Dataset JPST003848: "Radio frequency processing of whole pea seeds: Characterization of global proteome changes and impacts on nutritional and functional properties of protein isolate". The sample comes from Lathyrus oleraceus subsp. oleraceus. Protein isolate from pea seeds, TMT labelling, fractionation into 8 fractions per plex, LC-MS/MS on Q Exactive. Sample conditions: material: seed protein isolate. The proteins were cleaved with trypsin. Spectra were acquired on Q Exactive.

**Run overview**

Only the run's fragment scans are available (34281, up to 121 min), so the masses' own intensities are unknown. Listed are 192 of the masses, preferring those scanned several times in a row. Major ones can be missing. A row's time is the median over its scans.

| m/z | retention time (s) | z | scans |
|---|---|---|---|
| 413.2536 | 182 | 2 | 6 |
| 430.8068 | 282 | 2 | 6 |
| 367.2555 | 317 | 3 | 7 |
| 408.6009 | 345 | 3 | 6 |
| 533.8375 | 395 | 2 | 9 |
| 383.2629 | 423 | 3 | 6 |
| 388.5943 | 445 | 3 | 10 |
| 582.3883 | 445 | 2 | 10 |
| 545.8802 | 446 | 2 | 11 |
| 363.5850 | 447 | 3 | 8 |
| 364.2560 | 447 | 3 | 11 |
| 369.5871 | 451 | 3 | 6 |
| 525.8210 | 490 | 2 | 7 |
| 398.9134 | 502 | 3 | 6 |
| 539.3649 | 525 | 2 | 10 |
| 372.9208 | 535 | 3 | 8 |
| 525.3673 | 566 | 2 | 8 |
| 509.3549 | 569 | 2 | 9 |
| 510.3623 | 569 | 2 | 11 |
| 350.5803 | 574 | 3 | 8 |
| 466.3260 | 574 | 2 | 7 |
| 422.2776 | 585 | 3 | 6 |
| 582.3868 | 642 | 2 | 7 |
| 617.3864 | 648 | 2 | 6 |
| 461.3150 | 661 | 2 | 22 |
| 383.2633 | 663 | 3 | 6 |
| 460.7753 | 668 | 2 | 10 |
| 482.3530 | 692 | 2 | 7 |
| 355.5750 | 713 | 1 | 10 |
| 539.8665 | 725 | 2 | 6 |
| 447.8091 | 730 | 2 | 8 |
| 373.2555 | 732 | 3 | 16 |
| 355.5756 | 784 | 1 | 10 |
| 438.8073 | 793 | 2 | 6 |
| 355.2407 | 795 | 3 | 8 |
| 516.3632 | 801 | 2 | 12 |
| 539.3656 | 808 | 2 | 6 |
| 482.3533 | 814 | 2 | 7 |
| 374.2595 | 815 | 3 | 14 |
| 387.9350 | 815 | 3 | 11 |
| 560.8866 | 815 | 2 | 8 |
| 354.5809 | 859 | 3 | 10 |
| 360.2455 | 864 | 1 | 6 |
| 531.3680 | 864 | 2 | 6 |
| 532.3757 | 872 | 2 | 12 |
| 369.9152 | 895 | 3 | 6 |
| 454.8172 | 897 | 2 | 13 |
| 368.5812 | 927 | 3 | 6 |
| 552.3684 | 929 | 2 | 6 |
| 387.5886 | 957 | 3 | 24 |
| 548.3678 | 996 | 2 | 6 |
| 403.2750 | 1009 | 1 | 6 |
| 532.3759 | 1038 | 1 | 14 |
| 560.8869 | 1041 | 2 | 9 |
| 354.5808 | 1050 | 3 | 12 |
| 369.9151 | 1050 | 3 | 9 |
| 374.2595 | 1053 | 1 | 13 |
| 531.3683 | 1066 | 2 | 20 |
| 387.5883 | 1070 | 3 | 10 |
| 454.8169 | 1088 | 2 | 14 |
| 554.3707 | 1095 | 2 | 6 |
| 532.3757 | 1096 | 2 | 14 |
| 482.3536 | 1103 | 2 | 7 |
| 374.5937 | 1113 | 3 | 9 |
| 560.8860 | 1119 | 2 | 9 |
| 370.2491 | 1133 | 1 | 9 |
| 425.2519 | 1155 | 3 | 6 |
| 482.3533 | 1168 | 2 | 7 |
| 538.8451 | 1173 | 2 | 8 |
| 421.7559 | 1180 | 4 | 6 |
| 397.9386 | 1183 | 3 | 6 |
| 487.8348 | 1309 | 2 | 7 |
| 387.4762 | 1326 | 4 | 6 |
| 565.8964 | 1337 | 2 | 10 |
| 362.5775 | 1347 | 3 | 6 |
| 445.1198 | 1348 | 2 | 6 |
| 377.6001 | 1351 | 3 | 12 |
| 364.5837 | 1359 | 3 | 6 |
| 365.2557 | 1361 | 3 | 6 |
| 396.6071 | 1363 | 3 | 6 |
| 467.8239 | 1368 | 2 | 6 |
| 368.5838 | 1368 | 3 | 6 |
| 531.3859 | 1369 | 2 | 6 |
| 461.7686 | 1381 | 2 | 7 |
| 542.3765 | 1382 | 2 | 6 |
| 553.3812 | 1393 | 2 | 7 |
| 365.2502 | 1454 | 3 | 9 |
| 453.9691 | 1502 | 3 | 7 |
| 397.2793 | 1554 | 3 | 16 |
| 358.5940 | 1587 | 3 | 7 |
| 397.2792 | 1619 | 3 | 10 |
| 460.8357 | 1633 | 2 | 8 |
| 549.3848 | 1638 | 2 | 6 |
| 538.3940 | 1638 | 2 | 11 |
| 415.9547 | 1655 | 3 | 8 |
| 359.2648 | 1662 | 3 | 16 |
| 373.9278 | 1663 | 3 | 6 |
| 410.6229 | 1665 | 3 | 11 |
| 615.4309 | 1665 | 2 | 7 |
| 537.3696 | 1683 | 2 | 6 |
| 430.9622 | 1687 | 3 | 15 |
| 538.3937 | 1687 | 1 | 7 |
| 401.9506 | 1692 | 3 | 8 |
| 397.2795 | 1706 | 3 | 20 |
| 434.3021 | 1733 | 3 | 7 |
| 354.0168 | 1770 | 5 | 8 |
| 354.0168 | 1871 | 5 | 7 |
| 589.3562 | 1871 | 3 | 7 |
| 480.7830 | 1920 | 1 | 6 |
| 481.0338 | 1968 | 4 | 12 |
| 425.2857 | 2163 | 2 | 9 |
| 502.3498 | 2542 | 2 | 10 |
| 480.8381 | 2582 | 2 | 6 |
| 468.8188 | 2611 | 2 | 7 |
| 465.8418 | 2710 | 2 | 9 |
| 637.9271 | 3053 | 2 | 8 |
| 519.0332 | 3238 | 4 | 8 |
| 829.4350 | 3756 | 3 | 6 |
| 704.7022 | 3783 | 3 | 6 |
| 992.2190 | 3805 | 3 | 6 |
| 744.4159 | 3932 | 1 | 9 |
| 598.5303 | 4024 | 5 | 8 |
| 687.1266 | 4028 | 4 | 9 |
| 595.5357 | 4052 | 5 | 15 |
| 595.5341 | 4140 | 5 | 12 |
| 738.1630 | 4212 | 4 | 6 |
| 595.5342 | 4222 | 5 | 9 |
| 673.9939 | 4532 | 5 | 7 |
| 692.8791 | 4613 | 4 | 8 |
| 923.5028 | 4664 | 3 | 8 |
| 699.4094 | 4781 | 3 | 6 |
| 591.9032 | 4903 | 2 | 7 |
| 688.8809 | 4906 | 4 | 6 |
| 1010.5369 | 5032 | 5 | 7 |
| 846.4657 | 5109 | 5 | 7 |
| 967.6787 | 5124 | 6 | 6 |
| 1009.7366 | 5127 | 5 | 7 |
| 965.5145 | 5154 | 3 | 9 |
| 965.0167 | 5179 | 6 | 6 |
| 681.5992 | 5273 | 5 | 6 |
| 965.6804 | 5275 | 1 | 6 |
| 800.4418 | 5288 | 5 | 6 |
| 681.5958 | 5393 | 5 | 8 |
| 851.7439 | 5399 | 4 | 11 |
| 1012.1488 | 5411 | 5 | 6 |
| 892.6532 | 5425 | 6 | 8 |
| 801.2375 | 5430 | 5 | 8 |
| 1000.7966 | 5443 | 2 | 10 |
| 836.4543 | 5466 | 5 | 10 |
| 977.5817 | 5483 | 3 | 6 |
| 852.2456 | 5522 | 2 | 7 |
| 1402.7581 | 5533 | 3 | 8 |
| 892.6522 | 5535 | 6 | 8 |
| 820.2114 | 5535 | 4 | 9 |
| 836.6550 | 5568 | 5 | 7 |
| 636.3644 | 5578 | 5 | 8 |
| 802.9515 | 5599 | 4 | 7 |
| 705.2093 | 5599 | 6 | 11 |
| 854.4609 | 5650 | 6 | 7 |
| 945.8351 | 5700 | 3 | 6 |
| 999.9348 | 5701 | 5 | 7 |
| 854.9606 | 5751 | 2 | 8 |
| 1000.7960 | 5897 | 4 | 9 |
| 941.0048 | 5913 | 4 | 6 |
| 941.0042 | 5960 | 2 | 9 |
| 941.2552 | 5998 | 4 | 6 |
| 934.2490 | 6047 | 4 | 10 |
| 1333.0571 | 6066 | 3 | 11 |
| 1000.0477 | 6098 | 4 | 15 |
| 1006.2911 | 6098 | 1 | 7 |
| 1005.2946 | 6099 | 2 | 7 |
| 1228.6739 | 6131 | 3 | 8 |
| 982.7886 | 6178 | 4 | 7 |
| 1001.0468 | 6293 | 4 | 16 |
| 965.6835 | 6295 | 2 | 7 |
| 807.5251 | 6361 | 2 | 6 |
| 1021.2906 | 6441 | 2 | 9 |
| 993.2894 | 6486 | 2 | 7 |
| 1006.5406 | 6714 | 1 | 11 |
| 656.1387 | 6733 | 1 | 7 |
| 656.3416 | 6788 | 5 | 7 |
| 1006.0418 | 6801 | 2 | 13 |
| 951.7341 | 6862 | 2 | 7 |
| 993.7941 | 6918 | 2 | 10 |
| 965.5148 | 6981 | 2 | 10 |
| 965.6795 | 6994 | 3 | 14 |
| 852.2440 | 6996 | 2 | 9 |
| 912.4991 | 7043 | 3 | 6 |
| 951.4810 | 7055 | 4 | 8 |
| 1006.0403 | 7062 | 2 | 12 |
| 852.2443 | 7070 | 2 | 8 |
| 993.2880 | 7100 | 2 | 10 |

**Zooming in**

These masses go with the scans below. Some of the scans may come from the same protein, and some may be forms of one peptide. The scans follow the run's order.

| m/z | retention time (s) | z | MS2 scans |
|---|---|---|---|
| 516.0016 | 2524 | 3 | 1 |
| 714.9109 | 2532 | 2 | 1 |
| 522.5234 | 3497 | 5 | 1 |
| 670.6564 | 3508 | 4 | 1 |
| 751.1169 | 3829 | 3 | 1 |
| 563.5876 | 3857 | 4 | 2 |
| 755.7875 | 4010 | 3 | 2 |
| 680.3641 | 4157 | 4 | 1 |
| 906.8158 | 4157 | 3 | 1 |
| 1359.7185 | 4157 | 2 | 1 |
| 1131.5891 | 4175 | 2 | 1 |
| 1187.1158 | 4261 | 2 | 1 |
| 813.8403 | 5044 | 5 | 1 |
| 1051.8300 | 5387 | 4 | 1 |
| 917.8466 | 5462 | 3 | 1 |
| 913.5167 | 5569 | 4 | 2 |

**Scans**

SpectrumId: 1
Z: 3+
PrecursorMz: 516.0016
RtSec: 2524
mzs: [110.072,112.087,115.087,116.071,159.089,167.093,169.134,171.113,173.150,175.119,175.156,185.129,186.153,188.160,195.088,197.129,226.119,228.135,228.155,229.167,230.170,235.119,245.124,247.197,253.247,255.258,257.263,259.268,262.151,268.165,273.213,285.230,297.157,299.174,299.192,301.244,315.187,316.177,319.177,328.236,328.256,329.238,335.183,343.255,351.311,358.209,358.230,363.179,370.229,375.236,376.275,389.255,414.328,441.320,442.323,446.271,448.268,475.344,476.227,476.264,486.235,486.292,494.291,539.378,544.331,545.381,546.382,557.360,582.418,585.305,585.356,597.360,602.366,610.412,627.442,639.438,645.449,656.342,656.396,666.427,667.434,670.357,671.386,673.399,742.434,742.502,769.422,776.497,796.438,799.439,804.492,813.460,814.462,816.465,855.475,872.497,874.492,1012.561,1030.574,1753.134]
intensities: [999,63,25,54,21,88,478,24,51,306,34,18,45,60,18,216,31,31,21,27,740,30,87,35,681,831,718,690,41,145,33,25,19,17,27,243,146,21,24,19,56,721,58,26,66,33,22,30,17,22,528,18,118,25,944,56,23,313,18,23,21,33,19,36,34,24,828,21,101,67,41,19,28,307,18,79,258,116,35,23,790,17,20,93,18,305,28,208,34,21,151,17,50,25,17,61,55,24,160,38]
What it could be:
1. [+229.1629]-VIPAGHPVAVK[+229.1629] (prob. 0.99)
Source protein: Vicilin (P13918)
Annotation: {"376.275": "y1", "475.344": "y2", "546.382": "y3", "645.449": "y4", "742.502": "y5", "329.238": "b1", "442.323": "b2", "539.378": "b3", "610.412": "b4", "667.434": "b5", "804.492": "b6", "627.442": "y4-H2O", "544.331": "y9-NH3 2+", "301.244": "a1", "414.328": "a2", "582.418": "a4", "639.438": "a5", "776.497": "a6", "167.093": "GH-CO internal", "169.134": "PV-CO internal", "171.113": "VA internal", "195.088": "GH internal", "197.129": "PV internal", "226.119": "PAG internal", "235.119": "HP internal", "268.165": "PVA internal", "363.179": "PAGH internal", "110.072": "imm. H", "230.170": "tag ion"}

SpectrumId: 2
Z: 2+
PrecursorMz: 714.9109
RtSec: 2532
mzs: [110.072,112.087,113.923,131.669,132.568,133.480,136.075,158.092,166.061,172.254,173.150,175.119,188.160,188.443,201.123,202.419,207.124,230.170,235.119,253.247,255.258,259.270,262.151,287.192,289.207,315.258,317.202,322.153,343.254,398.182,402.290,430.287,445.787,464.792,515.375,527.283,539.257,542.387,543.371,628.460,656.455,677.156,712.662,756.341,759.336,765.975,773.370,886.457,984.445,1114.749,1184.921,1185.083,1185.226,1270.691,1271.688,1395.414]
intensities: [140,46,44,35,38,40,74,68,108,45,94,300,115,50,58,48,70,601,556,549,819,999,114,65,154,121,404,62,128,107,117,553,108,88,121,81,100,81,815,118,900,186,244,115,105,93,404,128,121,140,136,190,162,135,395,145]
What it could be:
1. [+229.1629]-SLLLPHYNSR (prob. 0.50)
2. [+229.1629]-SILLPHYNSR (prob. 0.50)
I/L variants: identical fragment masses.
Source protein: Vicilin (P13918)
Annotation (top candidate): {"175.119": "y1", "262.151": "y2", "539.257": "y4", "773.370": "y6", "886.457": "y7", "317.202": "b1", "430.287": "b2", "543.371": "b3", "656.455": "b4", "445.787": "b6 2+", "158.092": "y1-NH3", "756.341": "y6-NH3", "289.207": "a1", "402.290": "a2", "515.375": "a3", "628.460": "a4", "398.182": "PHY internal", "110.072": "imm. H", "112.087": "imm. R-NH3", "136.075": "imm. Y", "230.170": "tag ion"}

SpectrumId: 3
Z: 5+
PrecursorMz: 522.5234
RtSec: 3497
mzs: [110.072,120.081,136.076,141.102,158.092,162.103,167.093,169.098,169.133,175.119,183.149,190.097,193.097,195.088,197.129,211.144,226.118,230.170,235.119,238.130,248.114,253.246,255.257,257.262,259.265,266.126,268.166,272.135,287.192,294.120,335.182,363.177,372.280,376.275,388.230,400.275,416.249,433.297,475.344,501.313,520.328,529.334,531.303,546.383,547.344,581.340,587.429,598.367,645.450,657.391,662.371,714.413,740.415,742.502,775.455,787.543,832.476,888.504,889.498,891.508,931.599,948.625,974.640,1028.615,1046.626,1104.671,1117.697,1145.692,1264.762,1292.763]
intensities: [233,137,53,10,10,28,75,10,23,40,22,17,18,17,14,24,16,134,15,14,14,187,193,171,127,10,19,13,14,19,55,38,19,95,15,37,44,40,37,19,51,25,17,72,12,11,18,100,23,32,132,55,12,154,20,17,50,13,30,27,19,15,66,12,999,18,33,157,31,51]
Against scan 1, this peptide measures about 1062.60 Da heavier. Shared peaks include scan 1's y1, y2, y3, y4 and y5.
What it could be:
1. [+229.1629]-K[+229.1629]LSSGDVFVIPAGHPVAVK[+229.1629] (prob. 0.99)
Source protein: Vicilin (P13918)
Annotation: {"376.275": "y1", "475.344": "y2", "546.383": "y3", "645.450": "y4", "742.502": "y5", "1104.671": "y9", "587.429": "b1", "787.543": "b3", "931.599": "b5", "1046.626": "b6", "1145.692": "b7", "1292.763": "b8", "1028.615": "b6-H2O", "1117.697": "a7", "1264.762": "a8", "141.102": "PA-CO internal", "167.093": "GH-CO internal", "169.098": "PA internal", "169.133": "PV-CO internal", "183.149": "IP-CO internal", "195.088": "GH internal", "197.129": "PV internal", "211.144": "IP internal", "226.118": "PAG internal", "235.119": "HP internal", "266.126": "AGH internal", "268.166": "PVA internal", "363.177": "PAGH internal", "110.072": "imm. H", "120.081": "imm. F", "230.170": "tag ion"}

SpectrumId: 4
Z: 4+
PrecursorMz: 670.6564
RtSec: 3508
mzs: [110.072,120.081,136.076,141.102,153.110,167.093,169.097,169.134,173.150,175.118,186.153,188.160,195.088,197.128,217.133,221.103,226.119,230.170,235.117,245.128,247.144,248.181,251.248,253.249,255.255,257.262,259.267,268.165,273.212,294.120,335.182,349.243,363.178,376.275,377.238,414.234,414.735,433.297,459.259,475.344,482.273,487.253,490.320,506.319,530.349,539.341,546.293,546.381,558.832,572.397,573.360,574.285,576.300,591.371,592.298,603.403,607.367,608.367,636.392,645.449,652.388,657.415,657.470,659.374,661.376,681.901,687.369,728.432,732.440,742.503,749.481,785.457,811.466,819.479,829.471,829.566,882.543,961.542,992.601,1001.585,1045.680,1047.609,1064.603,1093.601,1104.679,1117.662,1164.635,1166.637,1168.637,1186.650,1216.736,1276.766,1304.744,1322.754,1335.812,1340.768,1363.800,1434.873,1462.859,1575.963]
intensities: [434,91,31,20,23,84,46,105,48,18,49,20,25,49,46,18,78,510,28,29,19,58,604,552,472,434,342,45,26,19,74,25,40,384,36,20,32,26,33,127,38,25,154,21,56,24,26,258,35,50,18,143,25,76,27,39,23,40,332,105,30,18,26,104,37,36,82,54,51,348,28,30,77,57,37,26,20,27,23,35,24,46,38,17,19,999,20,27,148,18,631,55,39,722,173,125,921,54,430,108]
Against scan 3, this peptide measures about 71.02 Da heavier. Recurring here: that scan's y1, y2, y3, y4, y5 and y9. Moved by the same mass: that scan's b6 to 1117.662 (b7 here), b8 to 1363.800 (b9 here).
What it could be:
1. [+229.1629]-AK[+229.1629]LSSGDVFVIPAGHPVAVK[+229.1629] (prob. 0.90)
Source protein: Vicilin (P13918)
Annotation: {"376.275": "y1", "475.344": "y2", "546.381": "y3", "645.449": "y4", "742.503": "y5", "1104.679": "y9", "1117.662": "b7", "1216.736": "b8", "1363.800": "b9", "1462.859": "b10", "1575.963": "b11", "273.212": "a1", "1335.812": "a9", "1434.873": "a10", "226.119": "PAG internal", "268.165": "PVA internal", "363.178": "PAGH internal", "110.072": "imm. H", "120.081": "imm. F", "230.170": "tag ion"}

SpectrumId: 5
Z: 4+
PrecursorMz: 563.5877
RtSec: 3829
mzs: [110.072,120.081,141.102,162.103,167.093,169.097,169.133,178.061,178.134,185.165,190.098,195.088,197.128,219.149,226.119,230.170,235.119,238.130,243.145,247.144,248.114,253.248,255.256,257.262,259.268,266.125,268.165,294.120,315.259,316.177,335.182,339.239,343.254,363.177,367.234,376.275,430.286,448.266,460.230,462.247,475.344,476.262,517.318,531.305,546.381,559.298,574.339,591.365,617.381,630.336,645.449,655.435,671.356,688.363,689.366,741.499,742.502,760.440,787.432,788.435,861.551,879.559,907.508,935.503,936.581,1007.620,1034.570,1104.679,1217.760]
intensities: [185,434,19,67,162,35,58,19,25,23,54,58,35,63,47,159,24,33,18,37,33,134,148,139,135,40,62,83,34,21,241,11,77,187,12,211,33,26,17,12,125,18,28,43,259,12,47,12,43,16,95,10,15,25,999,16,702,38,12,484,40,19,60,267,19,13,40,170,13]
Against scan 3, this peptide measures about 357.26 Da lighter. The peaks in common include scan 3's y1, y2, y3, y4, y5 and y9. Moved by the same mass: that scan's b3 to 430.286 (b2 here), b5 to 574.339 (b4 here), b6 to 689.366 (b5 here), b7 to 788.435 (b6 here), b8 to 935.503 (b7 here).
What it could be:
1. [+229.1629]-LSSGDVFVIPAGHPVAVK[+229.1629] (prob. 0.99)
Source protein: Vicilin (P13918)
Annotation: {"376.275": "y1", "475.344": "y2", "546.381": "y3", "645.449": "y4", "742.502": "y5", "879.559": "y6", "936.581": "y7", "1007.620": "y8", "1104.679": "y9", "1217.760": "y10", "343.254": "b1", "430.286": "b2", "517.318": "b3", "574.339": "b4", "689.366": "b5", "788.435": "b6", "935.503": "b7", "1034.570": "b8", "671.356": "b5-H2O", "315.259": "a1", "760.440": "a6", "907.508": "a7", "141.102": "PA-CO internal", "167.093": "GH-CO internal", "169.097": "PA internal", "169.133": "PV-CO internal", "195.088": "GH internal", "197.128": "PV internal", "219.149": "VF-CO internal", "226.119": "PAG internal", "235.119": "HP internal", "247.144": "VF internal", "266.125": "AGH internal", "268.165": "PVA internal", "363.177": "PAGH internal", "367.234": "PVAV internal", "460.230": "PAGHP internal", "559.298": "PAGHPV internal", "110.072": "imm. H", "120.081": "imm. F", "230.170": "tag ion"}

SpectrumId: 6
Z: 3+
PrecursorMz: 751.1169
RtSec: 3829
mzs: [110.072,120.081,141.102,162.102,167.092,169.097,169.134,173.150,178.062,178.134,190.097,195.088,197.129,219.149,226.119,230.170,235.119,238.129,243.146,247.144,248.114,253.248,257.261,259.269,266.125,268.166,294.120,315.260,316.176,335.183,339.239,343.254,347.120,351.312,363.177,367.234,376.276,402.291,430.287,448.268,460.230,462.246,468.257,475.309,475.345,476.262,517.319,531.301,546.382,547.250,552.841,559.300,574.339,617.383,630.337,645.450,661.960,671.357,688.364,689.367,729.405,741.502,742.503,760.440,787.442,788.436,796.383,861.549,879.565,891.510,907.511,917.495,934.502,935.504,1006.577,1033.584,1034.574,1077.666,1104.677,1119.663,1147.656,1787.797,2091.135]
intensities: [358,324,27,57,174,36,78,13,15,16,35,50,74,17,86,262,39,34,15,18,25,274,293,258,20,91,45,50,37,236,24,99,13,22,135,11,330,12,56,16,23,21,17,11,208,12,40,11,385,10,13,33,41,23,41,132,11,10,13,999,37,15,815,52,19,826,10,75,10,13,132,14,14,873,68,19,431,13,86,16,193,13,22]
The same neutral mass as scan 5, at another charge and at about the same time. Recurring here: that scan's b8, y1, y2, y3, y4, y5, y6 and y9.
What it could be:
1. [+229.1629]-LSSGDVFVIPAGHPVAVK[+229.1629] (prob. 0.99)
Source protein: Vicilin (P13918)
Annotation: {"376.276": "y1", "475.345": "y2", "546.382": "y3", "645.450": "y4", "742.503": "y5", "879.565": "y6", "1104.677": "y9", "552.841": "y9 2+", "343.254": "b1", "430.287": "b2", "517.319": "b3", "574.339": "b4", "689.367": "b5", "788.436": "b6", "935.504": "b7", "1034.574": "b8", "1147.656": "b9", "671.357": "b5-H2O", "917.495": "b7-H2O", "315.260": "a1", "402.291": "a2", "760.440": "a6", "907.511": "a7", "1006.577": "a8", "1119.663": "a9", "141.102": "PA-CO internal", "167.092": "GH-CO internal", "169.097": "PA internal", "169.134": "PV-CO internal", "195.088": "GH internal", "197.129": "PV internal", "219.149": "VF-CO internal", "226.119": "PAG internal", "235.119": "HP internal", "247.144": "VF internal", "266.125": "AGH internal", "268.166": "PVA internal", "347.120": "SSGD internal", "363.177": "PAGH internal", "367.234": "PVAV internal", "460.230": "PAGHP internal", "559.300": "PAGHPV internal", "110.072": "imm. H", "120.081": "imm. F", "230.170": "tag ion"}

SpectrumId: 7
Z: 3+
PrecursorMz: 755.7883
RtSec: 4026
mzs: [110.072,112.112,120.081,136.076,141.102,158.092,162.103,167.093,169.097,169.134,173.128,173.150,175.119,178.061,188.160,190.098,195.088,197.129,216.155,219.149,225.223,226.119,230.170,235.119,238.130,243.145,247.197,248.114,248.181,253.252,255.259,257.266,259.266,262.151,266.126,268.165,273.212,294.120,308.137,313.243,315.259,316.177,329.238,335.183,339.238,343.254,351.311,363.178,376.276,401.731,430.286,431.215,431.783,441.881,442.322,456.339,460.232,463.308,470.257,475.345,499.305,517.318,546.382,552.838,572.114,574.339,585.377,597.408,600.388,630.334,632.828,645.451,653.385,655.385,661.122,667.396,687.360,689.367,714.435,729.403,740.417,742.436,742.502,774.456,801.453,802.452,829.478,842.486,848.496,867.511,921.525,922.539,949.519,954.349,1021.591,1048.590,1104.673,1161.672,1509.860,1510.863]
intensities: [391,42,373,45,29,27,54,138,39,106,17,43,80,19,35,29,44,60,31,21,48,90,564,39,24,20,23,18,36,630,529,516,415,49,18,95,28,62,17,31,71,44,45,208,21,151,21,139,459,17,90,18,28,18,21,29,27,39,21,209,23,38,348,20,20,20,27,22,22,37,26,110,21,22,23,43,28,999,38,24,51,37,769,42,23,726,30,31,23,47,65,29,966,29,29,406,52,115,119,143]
What it could be: unknown

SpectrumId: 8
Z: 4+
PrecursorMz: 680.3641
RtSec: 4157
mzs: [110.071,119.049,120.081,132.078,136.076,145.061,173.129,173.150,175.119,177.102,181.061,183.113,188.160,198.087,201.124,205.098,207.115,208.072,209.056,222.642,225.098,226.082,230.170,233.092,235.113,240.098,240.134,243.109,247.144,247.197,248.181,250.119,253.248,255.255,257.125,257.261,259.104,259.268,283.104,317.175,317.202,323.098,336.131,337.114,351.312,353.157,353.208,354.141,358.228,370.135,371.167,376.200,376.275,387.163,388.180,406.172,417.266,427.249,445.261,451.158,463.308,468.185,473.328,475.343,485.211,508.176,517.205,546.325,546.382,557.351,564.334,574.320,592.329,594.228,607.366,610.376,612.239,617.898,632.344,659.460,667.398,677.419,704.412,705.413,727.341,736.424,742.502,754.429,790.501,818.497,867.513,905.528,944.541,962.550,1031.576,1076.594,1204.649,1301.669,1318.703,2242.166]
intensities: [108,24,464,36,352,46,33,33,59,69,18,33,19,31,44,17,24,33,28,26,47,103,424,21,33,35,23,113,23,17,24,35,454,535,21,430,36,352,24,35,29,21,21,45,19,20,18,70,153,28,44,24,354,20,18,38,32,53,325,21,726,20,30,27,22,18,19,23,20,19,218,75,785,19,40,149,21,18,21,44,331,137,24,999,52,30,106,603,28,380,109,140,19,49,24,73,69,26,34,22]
What it could be:
1. [+229.1629]-QSFLLSGNQNQQNYLSGFSK[+229.1629] (prob. 0.99)
Source protein: Vicilin (P13918)
Annotation: {"376.275": "y1", "463.308": "y2", "610.376": "y3", "667.398": "y4", "754.429": "y5", "867.513": "y6", "358.228": "b1", "445.261": "b2", "592.329": "b3", "705.413": "b4", "818.497": "b5", "905.528": "b6", "962.550": "b7", "1076.594": "b8", "1204.649": "b9", "1318.703": "b10", "736.424": "y5-H2O", "427.249": "b2-H2O", "574.320": "b3-H2O", "944.541": "b7-H2O", "1301.669": "b10-NH3", "417.266": "a2", "564.334": "a3", "677.419": "a4", "790.501": "a5", "145.061": "SG internal", "173.129": "LS-CO internal", "177.102": "GF-CO internal", "183.113": "LS-H2O internal", "201.124": "LS internal", "205.098": "GF internal", "243.109": "NQ internal", "257.125": "QQ internal", "259.104": "SGN internal", "371.167": "QNQ internal", "387.163": "SGNQ internal", "406.172": "QNY internal", "485.211": "NQNQ internal", "120.081": "imm. F", "136.076": "imm. Y", "230.170": "tag ion"}

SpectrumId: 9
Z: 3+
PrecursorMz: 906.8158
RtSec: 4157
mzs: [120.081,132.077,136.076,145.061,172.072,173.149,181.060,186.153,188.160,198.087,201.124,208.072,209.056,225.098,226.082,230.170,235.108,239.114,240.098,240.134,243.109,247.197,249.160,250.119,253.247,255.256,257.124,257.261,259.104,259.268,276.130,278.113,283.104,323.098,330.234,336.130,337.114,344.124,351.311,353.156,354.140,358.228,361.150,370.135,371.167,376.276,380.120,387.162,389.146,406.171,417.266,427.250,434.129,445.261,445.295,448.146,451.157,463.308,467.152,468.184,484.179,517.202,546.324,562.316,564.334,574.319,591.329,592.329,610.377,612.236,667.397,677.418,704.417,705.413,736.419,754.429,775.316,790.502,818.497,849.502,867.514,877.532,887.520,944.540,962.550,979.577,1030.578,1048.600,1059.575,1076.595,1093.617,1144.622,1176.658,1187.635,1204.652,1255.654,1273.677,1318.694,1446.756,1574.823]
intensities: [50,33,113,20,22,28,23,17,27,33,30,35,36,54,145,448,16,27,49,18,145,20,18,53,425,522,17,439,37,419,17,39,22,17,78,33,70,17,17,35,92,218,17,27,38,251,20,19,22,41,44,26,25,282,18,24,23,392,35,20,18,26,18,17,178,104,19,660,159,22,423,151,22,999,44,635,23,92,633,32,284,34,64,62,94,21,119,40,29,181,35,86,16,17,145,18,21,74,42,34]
The same neutral mass as scan 8, in a different charge state and at about the same time. Shared peaks include scan 8's b9, b10, y1, y2, y3, y4, y5 and y6.
What it could be:
1. [+229.1629]-QSFLLSGNQNQQNYLSGFSK[+229.1629] (prob. 0.99)
Source protein: Vicilin (P13918)
Annotation: {"376.276": "y1", "463.308": "y2", "610.377": "y3", "667.397": "y4", "754.429": "y5", "867.514": "y6", "1030.578": "y7", "1144.622": "y8", "358.228": "b1", "445.261": "b2", "592.329": "b3", "705.413": "b4", "818.497": "b5", "962.550": "b7", "1076.595": "b8", "1204.652": "b9", "1318.694": "b10", "1446.756": "b11", "1574.823": "b12", "445.295": "y2-H2O", "736.419": "y5-H2O", "849.502": "y6-H2O", "1255.654": "y9-NH3", "427.250": "b2-H2O", "574.319": "b3-H2O", "887.520": "b6-H2O", "944.540": "b7-H2O", "1059.575": "b8-NH3", "1187.635": "b9-NH3", "330.234": "a1", "417.266": "a2", "564.334": "a3", "677.418": "a4", "790.502": "a5", "1048.600": "a8", "1176.658": "a9", "145.061": "SG internal", "172.072": "GN internal", "201.124": "LS internal", "235.108": "SF internal", "243.109": "NQ internal", "250.119": "NY-CO internal", "257.124": "QQ internal", "259.104": "SGN internal", "278.113": "NY internal", "371.167": "QNQ internal", "387.162": "SGNQ internal", "406.171": "QNY internal", "120.081": "imm. F", "136.076": "imm. Y", "230.170": "tag ion"}

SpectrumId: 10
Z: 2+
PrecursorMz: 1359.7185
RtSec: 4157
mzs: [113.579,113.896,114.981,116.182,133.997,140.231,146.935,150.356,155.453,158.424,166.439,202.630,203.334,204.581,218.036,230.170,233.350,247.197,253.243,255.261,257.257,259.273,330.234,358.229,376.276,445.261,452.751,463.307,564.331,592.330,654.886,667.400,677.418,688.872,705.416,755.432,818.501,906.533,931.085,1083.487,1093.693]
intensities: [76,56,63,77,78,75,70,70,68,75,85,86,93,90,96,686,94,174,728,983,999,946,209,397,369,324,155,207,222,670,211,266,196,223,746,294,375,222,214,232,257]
The same neutral mass as scan 9, in a different charge state and at about the same time. Recurring here: scan 9's b1, b2, b3, b4, b5, y1, y2 and y4.
What it could be:
1. [+229.1629]-QSFLLSGNQNQQNYLSGFSK[+229.1629] (prob. 0.90)
Source protein: Vicilin (P13918)
Annotation: {"376.276": "y1", "463.307": "y2", "667.400": "y4", "358.229": "b1", "445.261": "b2", "592.330": "b3", "705.416": "b4", "818.501": "b5", "330.234": "a1", "564.331": "a3", "677.418": "a4", "230.170": "tag ion"}

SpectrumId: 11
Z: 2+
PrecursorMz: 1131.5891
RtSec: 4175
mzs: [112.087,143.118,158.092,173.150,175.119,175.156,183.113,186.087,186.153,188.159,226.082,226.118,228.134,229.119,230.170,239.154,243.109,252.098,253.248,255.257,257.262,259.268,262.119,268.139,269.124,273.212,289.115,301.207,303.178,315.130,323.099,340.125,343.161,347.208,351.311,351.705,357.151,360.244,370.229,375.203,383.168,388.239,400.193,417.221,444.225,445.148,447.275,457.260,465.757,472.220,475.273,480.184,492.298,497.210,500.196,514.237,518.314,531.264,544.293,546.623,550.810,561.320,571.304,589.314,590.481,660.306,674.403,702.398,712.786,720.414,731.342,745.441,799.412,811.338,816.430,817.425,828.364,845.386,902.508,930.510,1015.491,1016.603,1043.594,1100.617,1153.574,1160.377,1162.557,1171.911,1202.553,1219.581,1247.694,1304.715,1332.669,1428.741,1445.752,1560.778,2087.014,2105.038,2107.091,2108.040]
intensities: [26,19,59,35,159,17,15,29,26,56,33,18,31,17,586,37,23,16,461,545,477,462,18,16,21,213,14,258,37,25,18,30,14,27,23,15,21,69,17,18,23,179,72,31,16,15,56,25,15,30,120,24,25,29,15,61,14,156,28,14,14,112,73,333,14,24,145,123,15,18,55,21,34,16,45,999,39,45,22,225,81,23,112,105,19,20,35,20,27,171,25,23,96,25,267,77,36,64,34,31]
What it could be:
1. [+229.1629]-ASSNLDLLGFGINAENNQR (prob. 0.99)
Source protein: Vicilin (P13918)
Annotation: {"175.119": "y1", "303.178": "y2", "417.221": "y3", "531.264": "y4", "660.306": "y5", "731.342": "y6", "845.386": "y7", "1015.491": "y9", "1162.557": "y10", "1219.581": "y11", "1332.669": "y12", "1445.752": "y13", "1560.778": "y14", "301.207": "b1", "388.239": "b2", "475.273": "b3", "589.314": "b4", "702.398": "b5", "817.425": "b6", "930.510": "b7", "1043.594": "b8", "1100.617": "b9", "1247.694": "b10", "1304.715": "b11", "158.092": "y1-NH3", "400.193": "y3-NH3", "514.237": "y4-NH3", "828.364": "y7-NH3", "1202.553": "y11-NH3", "370.229": "b2-H2O", "457.260": "b3-H2O", "571.304": "b4-H2O", "799.412": "b6-H2O", "273.212": "a1", "360.244": "a2", "447.275": "a3", "561.320": "a4", "674.403": "a5", "186.087": "NA internal", "228.134": "NL internal", "229.119": "LD internal", "243.109": "NQ internal", "262.119": "GFG internal", "289.115": "SSN internal", "315.130": "NAE internal", "343.161": "NLD internal", "357.151": "NNQ internal", "375.203": "LGFG internal", "112.087": "imm. R-NH3", "230.170": "tag ion"}

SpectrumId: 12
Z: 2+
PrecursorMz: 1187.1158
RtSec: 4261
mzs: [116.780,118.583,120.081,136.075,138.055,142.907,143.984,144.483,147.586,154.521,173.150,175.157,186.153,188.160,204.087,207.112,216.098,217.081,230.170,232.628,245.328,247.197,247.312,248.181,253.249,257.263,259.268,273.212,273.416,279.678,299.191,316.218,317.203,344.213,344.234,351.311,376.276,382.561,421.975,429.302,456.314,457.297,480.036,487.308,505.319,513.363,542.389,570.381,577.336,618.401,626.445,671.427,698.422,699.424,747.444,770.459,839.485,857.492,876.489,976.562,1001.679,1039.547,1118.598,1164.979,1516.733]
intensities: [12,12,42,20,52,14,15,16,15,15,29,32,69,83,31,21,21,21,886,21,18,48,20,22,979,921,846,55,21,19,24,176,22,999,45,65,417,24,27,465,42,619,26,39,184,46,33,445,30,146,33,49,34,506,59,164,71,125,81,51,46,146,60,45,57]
What it could be:
1. [+229.1629]-NILEASFNTDYEEIEK[+229.1629] (prob. 0.99)
Source protein: Vicilin (P13918)
Annotation: {"376.276": "y1", "505.319": "y2", "618.401": "y3", "747.444": "y4", "876.489": "y5", "1039.547": "y6", "1516.733": "y10", "344.213": "b1", "457.297": "b2", "570.381": "b3", "699.424": "b4", "770.459": "b5", "857.492": "b6", "1118.598": "b8", "487.308": "y2-H2O", "839.485": "b6-H2O", "316.218": "a1", "429.302": "a2", "542.389": "a3", "671.427": "a4", "216.098": "NT internal", "217.081": "TD internal", "120.081": "imm. F", "136.075": "imm. Y", "230.170": "tag ion"}

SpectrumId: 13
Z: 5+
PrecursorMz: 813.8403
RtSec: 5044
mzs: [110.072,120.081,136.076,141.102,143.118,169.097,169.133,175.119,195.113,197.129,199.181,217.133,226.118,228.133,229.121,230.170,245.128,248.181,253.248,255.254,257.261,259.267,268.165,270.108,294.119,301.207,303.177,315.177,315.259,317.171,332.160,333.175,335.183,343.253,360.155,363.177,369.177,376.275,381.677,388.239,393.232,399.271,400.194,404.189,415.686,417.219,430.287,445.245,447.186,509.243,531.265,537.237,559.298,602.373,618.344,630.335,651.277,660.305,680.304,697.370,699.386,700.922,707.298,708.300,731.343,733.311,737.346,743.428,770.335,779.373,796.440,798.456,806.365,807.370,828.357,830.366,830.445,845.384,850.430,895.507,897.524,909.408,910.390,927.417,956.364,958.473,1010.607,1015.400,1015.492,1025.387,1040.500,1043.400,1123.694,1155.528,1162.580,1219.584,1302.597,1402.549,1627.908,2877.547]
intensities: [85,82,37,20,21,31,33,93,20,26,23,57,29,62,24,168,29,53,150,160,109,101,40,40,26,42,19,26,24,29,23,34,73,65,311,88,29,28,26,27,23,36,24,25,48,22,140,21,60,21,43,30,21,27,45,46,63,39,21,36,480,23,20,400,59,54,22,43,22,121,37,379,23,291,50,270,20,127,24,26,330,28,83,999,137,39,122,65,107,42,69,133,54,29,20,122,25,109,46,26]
Relative to scan 11, this peptide measures about 1803.00 Da heavier. Recurring here: scan 11's y2, y3, y4, y5, y6, y7, y9 and y11.
What it could be:
1. [+229.1629]-SGDVFVIPAGHPVAVK[+229.1629]ASSNLDLLGFGINAENNQR (prob. 0.90)
Source protein: Vicilin (P13918)
Annotation: {"175.119": "y1", "303.177": "y2", "417.219": "y3", "531.265": "y4", "660.305": "y5", "731.343": "y6", "845.384": "y7", "958.473": "y8", "1015.492": "y9", "1219.584": "y11", "830.445": "y21 3+", "400.194": "y3-NH3", "828.357": "y7-NH3", "110.072": "imm. H", "120.081": "imm. F", "230.170": "tag ion"}

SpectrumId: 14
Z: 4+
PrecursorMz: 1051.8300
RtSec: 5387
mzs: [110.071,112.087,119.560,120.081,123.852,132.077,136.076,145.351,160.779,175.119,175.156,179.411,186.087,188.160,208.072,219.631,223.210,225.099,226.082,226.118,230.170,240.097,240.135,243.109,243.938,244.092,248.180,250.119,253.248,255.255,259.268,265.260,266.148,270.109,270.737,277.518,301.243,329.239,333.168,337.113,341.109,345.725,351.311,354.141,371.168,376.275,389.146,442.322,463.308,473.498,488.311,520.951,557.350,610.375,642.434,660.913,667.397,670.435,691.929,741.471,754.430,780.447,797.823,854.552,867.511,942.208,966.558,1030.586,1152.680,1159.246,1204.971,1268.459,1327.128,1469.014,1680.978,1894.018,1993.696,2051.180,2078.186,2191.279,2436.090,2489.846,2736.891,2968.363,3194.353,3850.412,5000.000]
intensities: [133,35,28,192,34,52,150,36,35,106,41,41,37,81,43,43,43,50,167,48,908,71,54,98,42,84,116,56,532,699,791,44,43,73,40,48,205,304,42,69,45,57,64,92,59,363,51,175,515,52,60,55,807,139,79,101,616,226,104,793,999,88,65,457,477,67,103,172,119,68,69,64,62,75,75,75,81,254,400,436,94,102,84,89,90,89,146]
Compared with scan 8, the neutral mass is about 1485.86 Da heavier. Recurring here: scan 8's y1, y2, y3, y4, y5 and y6. Shifted by that mass: that scan's b3 to 2078.186 (b17 here), b4 to 2191.279 (b18 here).
What it could be:
1. [+229.1629]-VLDLAIPVNRPGQLQSFLLSGNQNQQNYLSGFSK[+229.1629] (prob. 0.99)
Source protein: Vicilin (P13918)
Annotation: {"376.275": "y1", "463.308": "y2", "610.375": "y3", "667.397": "y4", "754.430": "y5", "867.511": "y6", "1030.586": "y7", "329.239": "b1", "442.322": "b2", "557.350": "b3", "670.435": "b4", "741.471": "b5", "854.552": "b6", "660.913": "b10 2+", "2078.186": "b17", "2191.279": "b18", "1152.680": "b19 2+", "301.243": "a1", "642.434": "a4", "186.087": "GQ internal", "243.109": "NQ internal", "371.168": "QNQ internal", "112.087": "imm. R-NH3", "120.081": "imm. F", "136.076": "imm. Y", "230.170": "tag ion"}

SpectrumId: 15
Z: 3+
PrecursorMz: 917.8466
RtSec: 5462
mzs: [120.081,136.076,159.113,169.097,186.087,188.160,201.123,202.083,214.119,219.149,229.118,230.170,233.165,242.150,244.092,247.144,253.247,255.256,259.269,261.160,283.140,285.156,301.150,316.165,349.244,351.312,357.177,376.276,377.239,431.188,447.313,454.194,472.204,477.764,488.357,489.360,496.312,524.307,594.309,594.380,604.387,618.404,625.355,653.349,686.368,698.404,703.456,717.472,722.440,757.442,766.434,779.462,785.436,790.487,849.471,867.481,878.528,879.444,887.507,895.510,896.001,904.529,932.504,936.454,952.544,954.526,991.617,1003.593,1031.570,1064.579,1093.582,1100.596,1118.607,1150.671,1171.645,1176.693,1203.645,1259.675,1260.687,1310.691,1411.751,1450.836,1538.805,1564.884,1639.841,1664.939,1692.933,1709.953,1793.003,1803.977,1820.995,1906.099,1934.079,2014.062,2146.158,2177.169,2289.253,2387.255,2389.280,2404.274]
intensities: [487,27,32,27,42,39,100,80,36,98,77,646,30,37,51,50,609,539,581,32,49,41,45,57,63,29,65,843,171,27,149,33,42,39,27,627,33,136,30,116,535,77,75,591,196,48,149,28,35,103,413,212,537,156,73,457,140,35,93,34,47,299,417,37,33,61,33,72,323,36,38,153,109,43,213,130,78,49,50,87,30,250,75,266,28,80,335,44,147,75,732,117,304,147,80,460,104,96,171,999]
What it could be:
1. [+229.1629]-FFEITPEK[+229.1629]NPQLQDLDIFV (prob. 0.99)
Source protein: Vicilin (P13918)
Annotation: {"377.239": "b1", "524.307": "b2", "653.349": "b3", "766.434": "b4", "867.481": "b5", "1093.582": "b7", "1450.836": "b8", "1564.884": "b9", "2146.158": "b14", "247.144": "y2-H2O", "849.471": "b5-H2O", "1064.579": "b14-H2O 2+", "349.244": "a1", "496.312": "a2", "625.355": "a3", "120.081": "imm. F", "230.170": "tag ion"}

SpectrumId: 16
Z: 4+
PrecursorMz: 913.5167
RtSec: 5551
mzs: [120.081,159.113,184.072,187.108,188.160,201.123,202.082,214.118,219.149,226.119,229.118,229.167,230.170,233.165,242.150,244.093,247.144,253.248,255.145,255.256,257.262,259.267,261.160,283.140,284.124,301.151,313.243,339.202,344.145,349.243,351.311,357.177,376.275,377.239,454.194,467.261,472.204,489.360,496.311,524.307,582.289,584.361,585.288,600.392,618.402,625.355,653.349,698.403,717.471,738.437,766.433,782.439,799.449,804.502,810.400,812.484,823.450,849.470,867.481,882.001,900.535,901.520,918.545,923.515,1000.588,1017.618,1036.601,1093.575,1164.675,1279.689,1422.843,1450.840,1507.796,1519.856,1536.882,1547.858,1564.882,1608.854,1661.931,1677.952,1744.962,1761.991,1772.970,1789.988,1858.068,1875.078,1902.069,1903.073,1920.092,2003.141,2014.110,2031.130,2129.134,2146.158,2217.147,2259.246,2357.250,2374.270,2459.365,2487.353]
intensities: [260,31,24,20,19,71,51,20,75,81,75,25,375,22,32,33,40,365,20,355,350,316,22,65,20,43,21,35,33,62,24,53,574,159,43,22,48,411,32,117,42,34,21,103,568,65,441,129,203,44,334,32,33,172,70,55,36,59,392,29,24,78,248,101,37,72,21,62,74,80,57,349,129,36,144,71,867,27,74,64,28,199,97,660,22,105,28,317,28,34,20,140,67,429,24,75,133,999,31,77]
Relative to scan 15, the neutral mass is about 899.52 Da heavier. Recurring here: scan 15's b2, b3, b4, b5, b7, b8, b9 and b14.
What it could be:
1. [+229.1629]-FFEITPEK[+229.1629]NPQLQDLDIFVNSVEIK[+229.1629] (prob. 0.99)
Source protein: Vicilin (P13918)
Annotation: {"376.275": "y1", "489.360": "y2", "618.402": "y3", "717.471": "y4", "804.502": "y5", "918.545": "y6", "1017.618": "y7", "1164.675": "y8", "377.239": "b1", "524.307": "b2", "653.349": "b3", "766.433": "b4", "867.481": "b5", "1093.575": "b7", "1450.840": "b8", "1564.882": "b9", "1661.931": "b10", "1789.988": "b11", "1903.073": "b12", "2031.130": "b13", "2146.158": "b14", "2259.246": "b15", "2374.270": "b16", "2487.353": "b17", "600.392": "y3-H2O", "900.535": "y6-H2O", "901.520": "y6-NH3", "1000.588": "y7-NH3", "849.470": "b5-H2O", "1547.858": "b9-NH3", "1772.970": "b11-NH3", "2014.110": "b13-NH3", "2129.134": "b14-NH3", "2357.250": "b16-NH3", "349.243": "a1", "496.311": "a2", "625.355": "a3", "738.437": "a4", "1422.843": "a8", "1536.882": "a9", "1761.991": "a11", "1875.078": "a12", "2003.141": "a13", "2459.365": "a17", "159.113": "SV-CO internal", "184.072": "NS-H2O internal", "187.108": "SV internal", "201.123": "DL-CO internal", "202.082": "NS internal", "214.118": "VN internal", "219.149": "FV-CO internal", "226.119": "PQ internal", "229.118": "DL internal", "233.165": "IF-CO internal", "242.150": "QL internal", "244.093": "QD internal", "247.144": "FV internal", "261.160": "IF internal", "283.140": "VNS-H2O internal", "301.151": "VNS internal", "339.202": "PQL internal", "344.145": "DLD internal", "357.177": "LQD internal", "467.261": "PQLQ internal", "472.204": "QDLD internal", "582.289": "PQLQD internal", "584.361": "PEK[+229.1629] internal", "698.403": "PEK[+229.1629]N internal", "923.515": "PEK[+229.1629]NPQ internal", "120.081": "imm. F", "230.170": "tag ion"}

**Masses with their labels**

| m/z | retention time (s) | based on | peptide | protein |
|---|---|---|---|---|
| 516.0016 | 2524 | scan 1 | [+229.1629]-VIPAGHPVAVK[+229.1629] | Vicilin (P13918) |
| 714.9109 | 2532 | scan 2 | [+229.1629]-SLLLPHYNSR (I or L uncertain) | Vicilin (P13918) |
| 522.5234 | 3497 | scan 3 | [+229.1629]-K[+229.1629]LSSGDVFVIPAGHPVAVK[+229.1629] | Vicilin (P13918) |
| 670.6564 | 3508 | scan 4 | [+229.1629]-AK[+229.1629]LSSGDVFVIPAGHPVAVK[+229.1629] | Vicilin (P13918) |
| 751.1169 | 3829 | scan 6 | [+229.1629]-LSSGDVFVIPAGHPVAVK[+229.1629] | Vicilin (P13918) |
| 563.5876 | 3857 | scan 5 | [+229.1629]-LSSGDVFVIPAGHPVAVK[+229.1629] | Vicilin (P13918) |
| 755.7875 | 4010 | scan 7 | no label | - |
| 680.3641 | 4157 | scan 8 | [+229.1629]-QSFLLSGNQNQQNYLSGFSK[+229.1629] | Vicilin (P13918) |
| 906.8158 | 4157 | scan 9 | [+229.1629]-QSFLLSGNQNQQNYLSGFSK[+229.1629] | Vicilin (P13918) |
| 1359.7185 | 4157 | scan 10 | [+229.1629]-QSFLLSGNQNQQNYLSGFSK[+229.1629] | Vicilin (P13918) |
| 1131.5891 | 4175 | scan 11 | [+229.1629]-ASSNLDLLGFGINAENNQR | Vicilin (P13918) |
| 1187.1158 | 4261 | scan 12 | [+229.1629]-NILEASFNTDYEEIEK[+229.1629] | Vicilin (P13918) |
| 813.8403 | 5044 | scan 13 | [+229.1629]-SGDVFVIPAGHPVAVK[+229.1629]ASSNLDLLGFGINAENNQR | Vicilin (P13918) |
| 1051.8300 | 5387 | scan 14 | [+229.1629]-VLDLAIPVNRPGQLQSFLLSGNQNQQNYLSGFSK[+229.1629] | Vicilin (P13918) |
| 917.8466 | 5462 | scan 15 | [+229.1629]-FFEITPEK[+229.1629]NPQLQDLDIFV | Vicilin (P13918) |
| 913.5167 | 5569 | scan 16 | [+229.1629]-FFEITPEK[+229.1629]NPQLQDLDIFVNSVEIK[+229.1629] | Vicilin (P13918) |

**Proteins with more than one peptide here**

- Scans 1, 2, 3, 4, 5, 6, 8, 9, 10, 11, 12, 13, 14, 15 and 16: 12 peptides of Vicilin (P13918). These scans cover residues 146-195, 270-294, 297-306 and 357-395 of its 459 residues.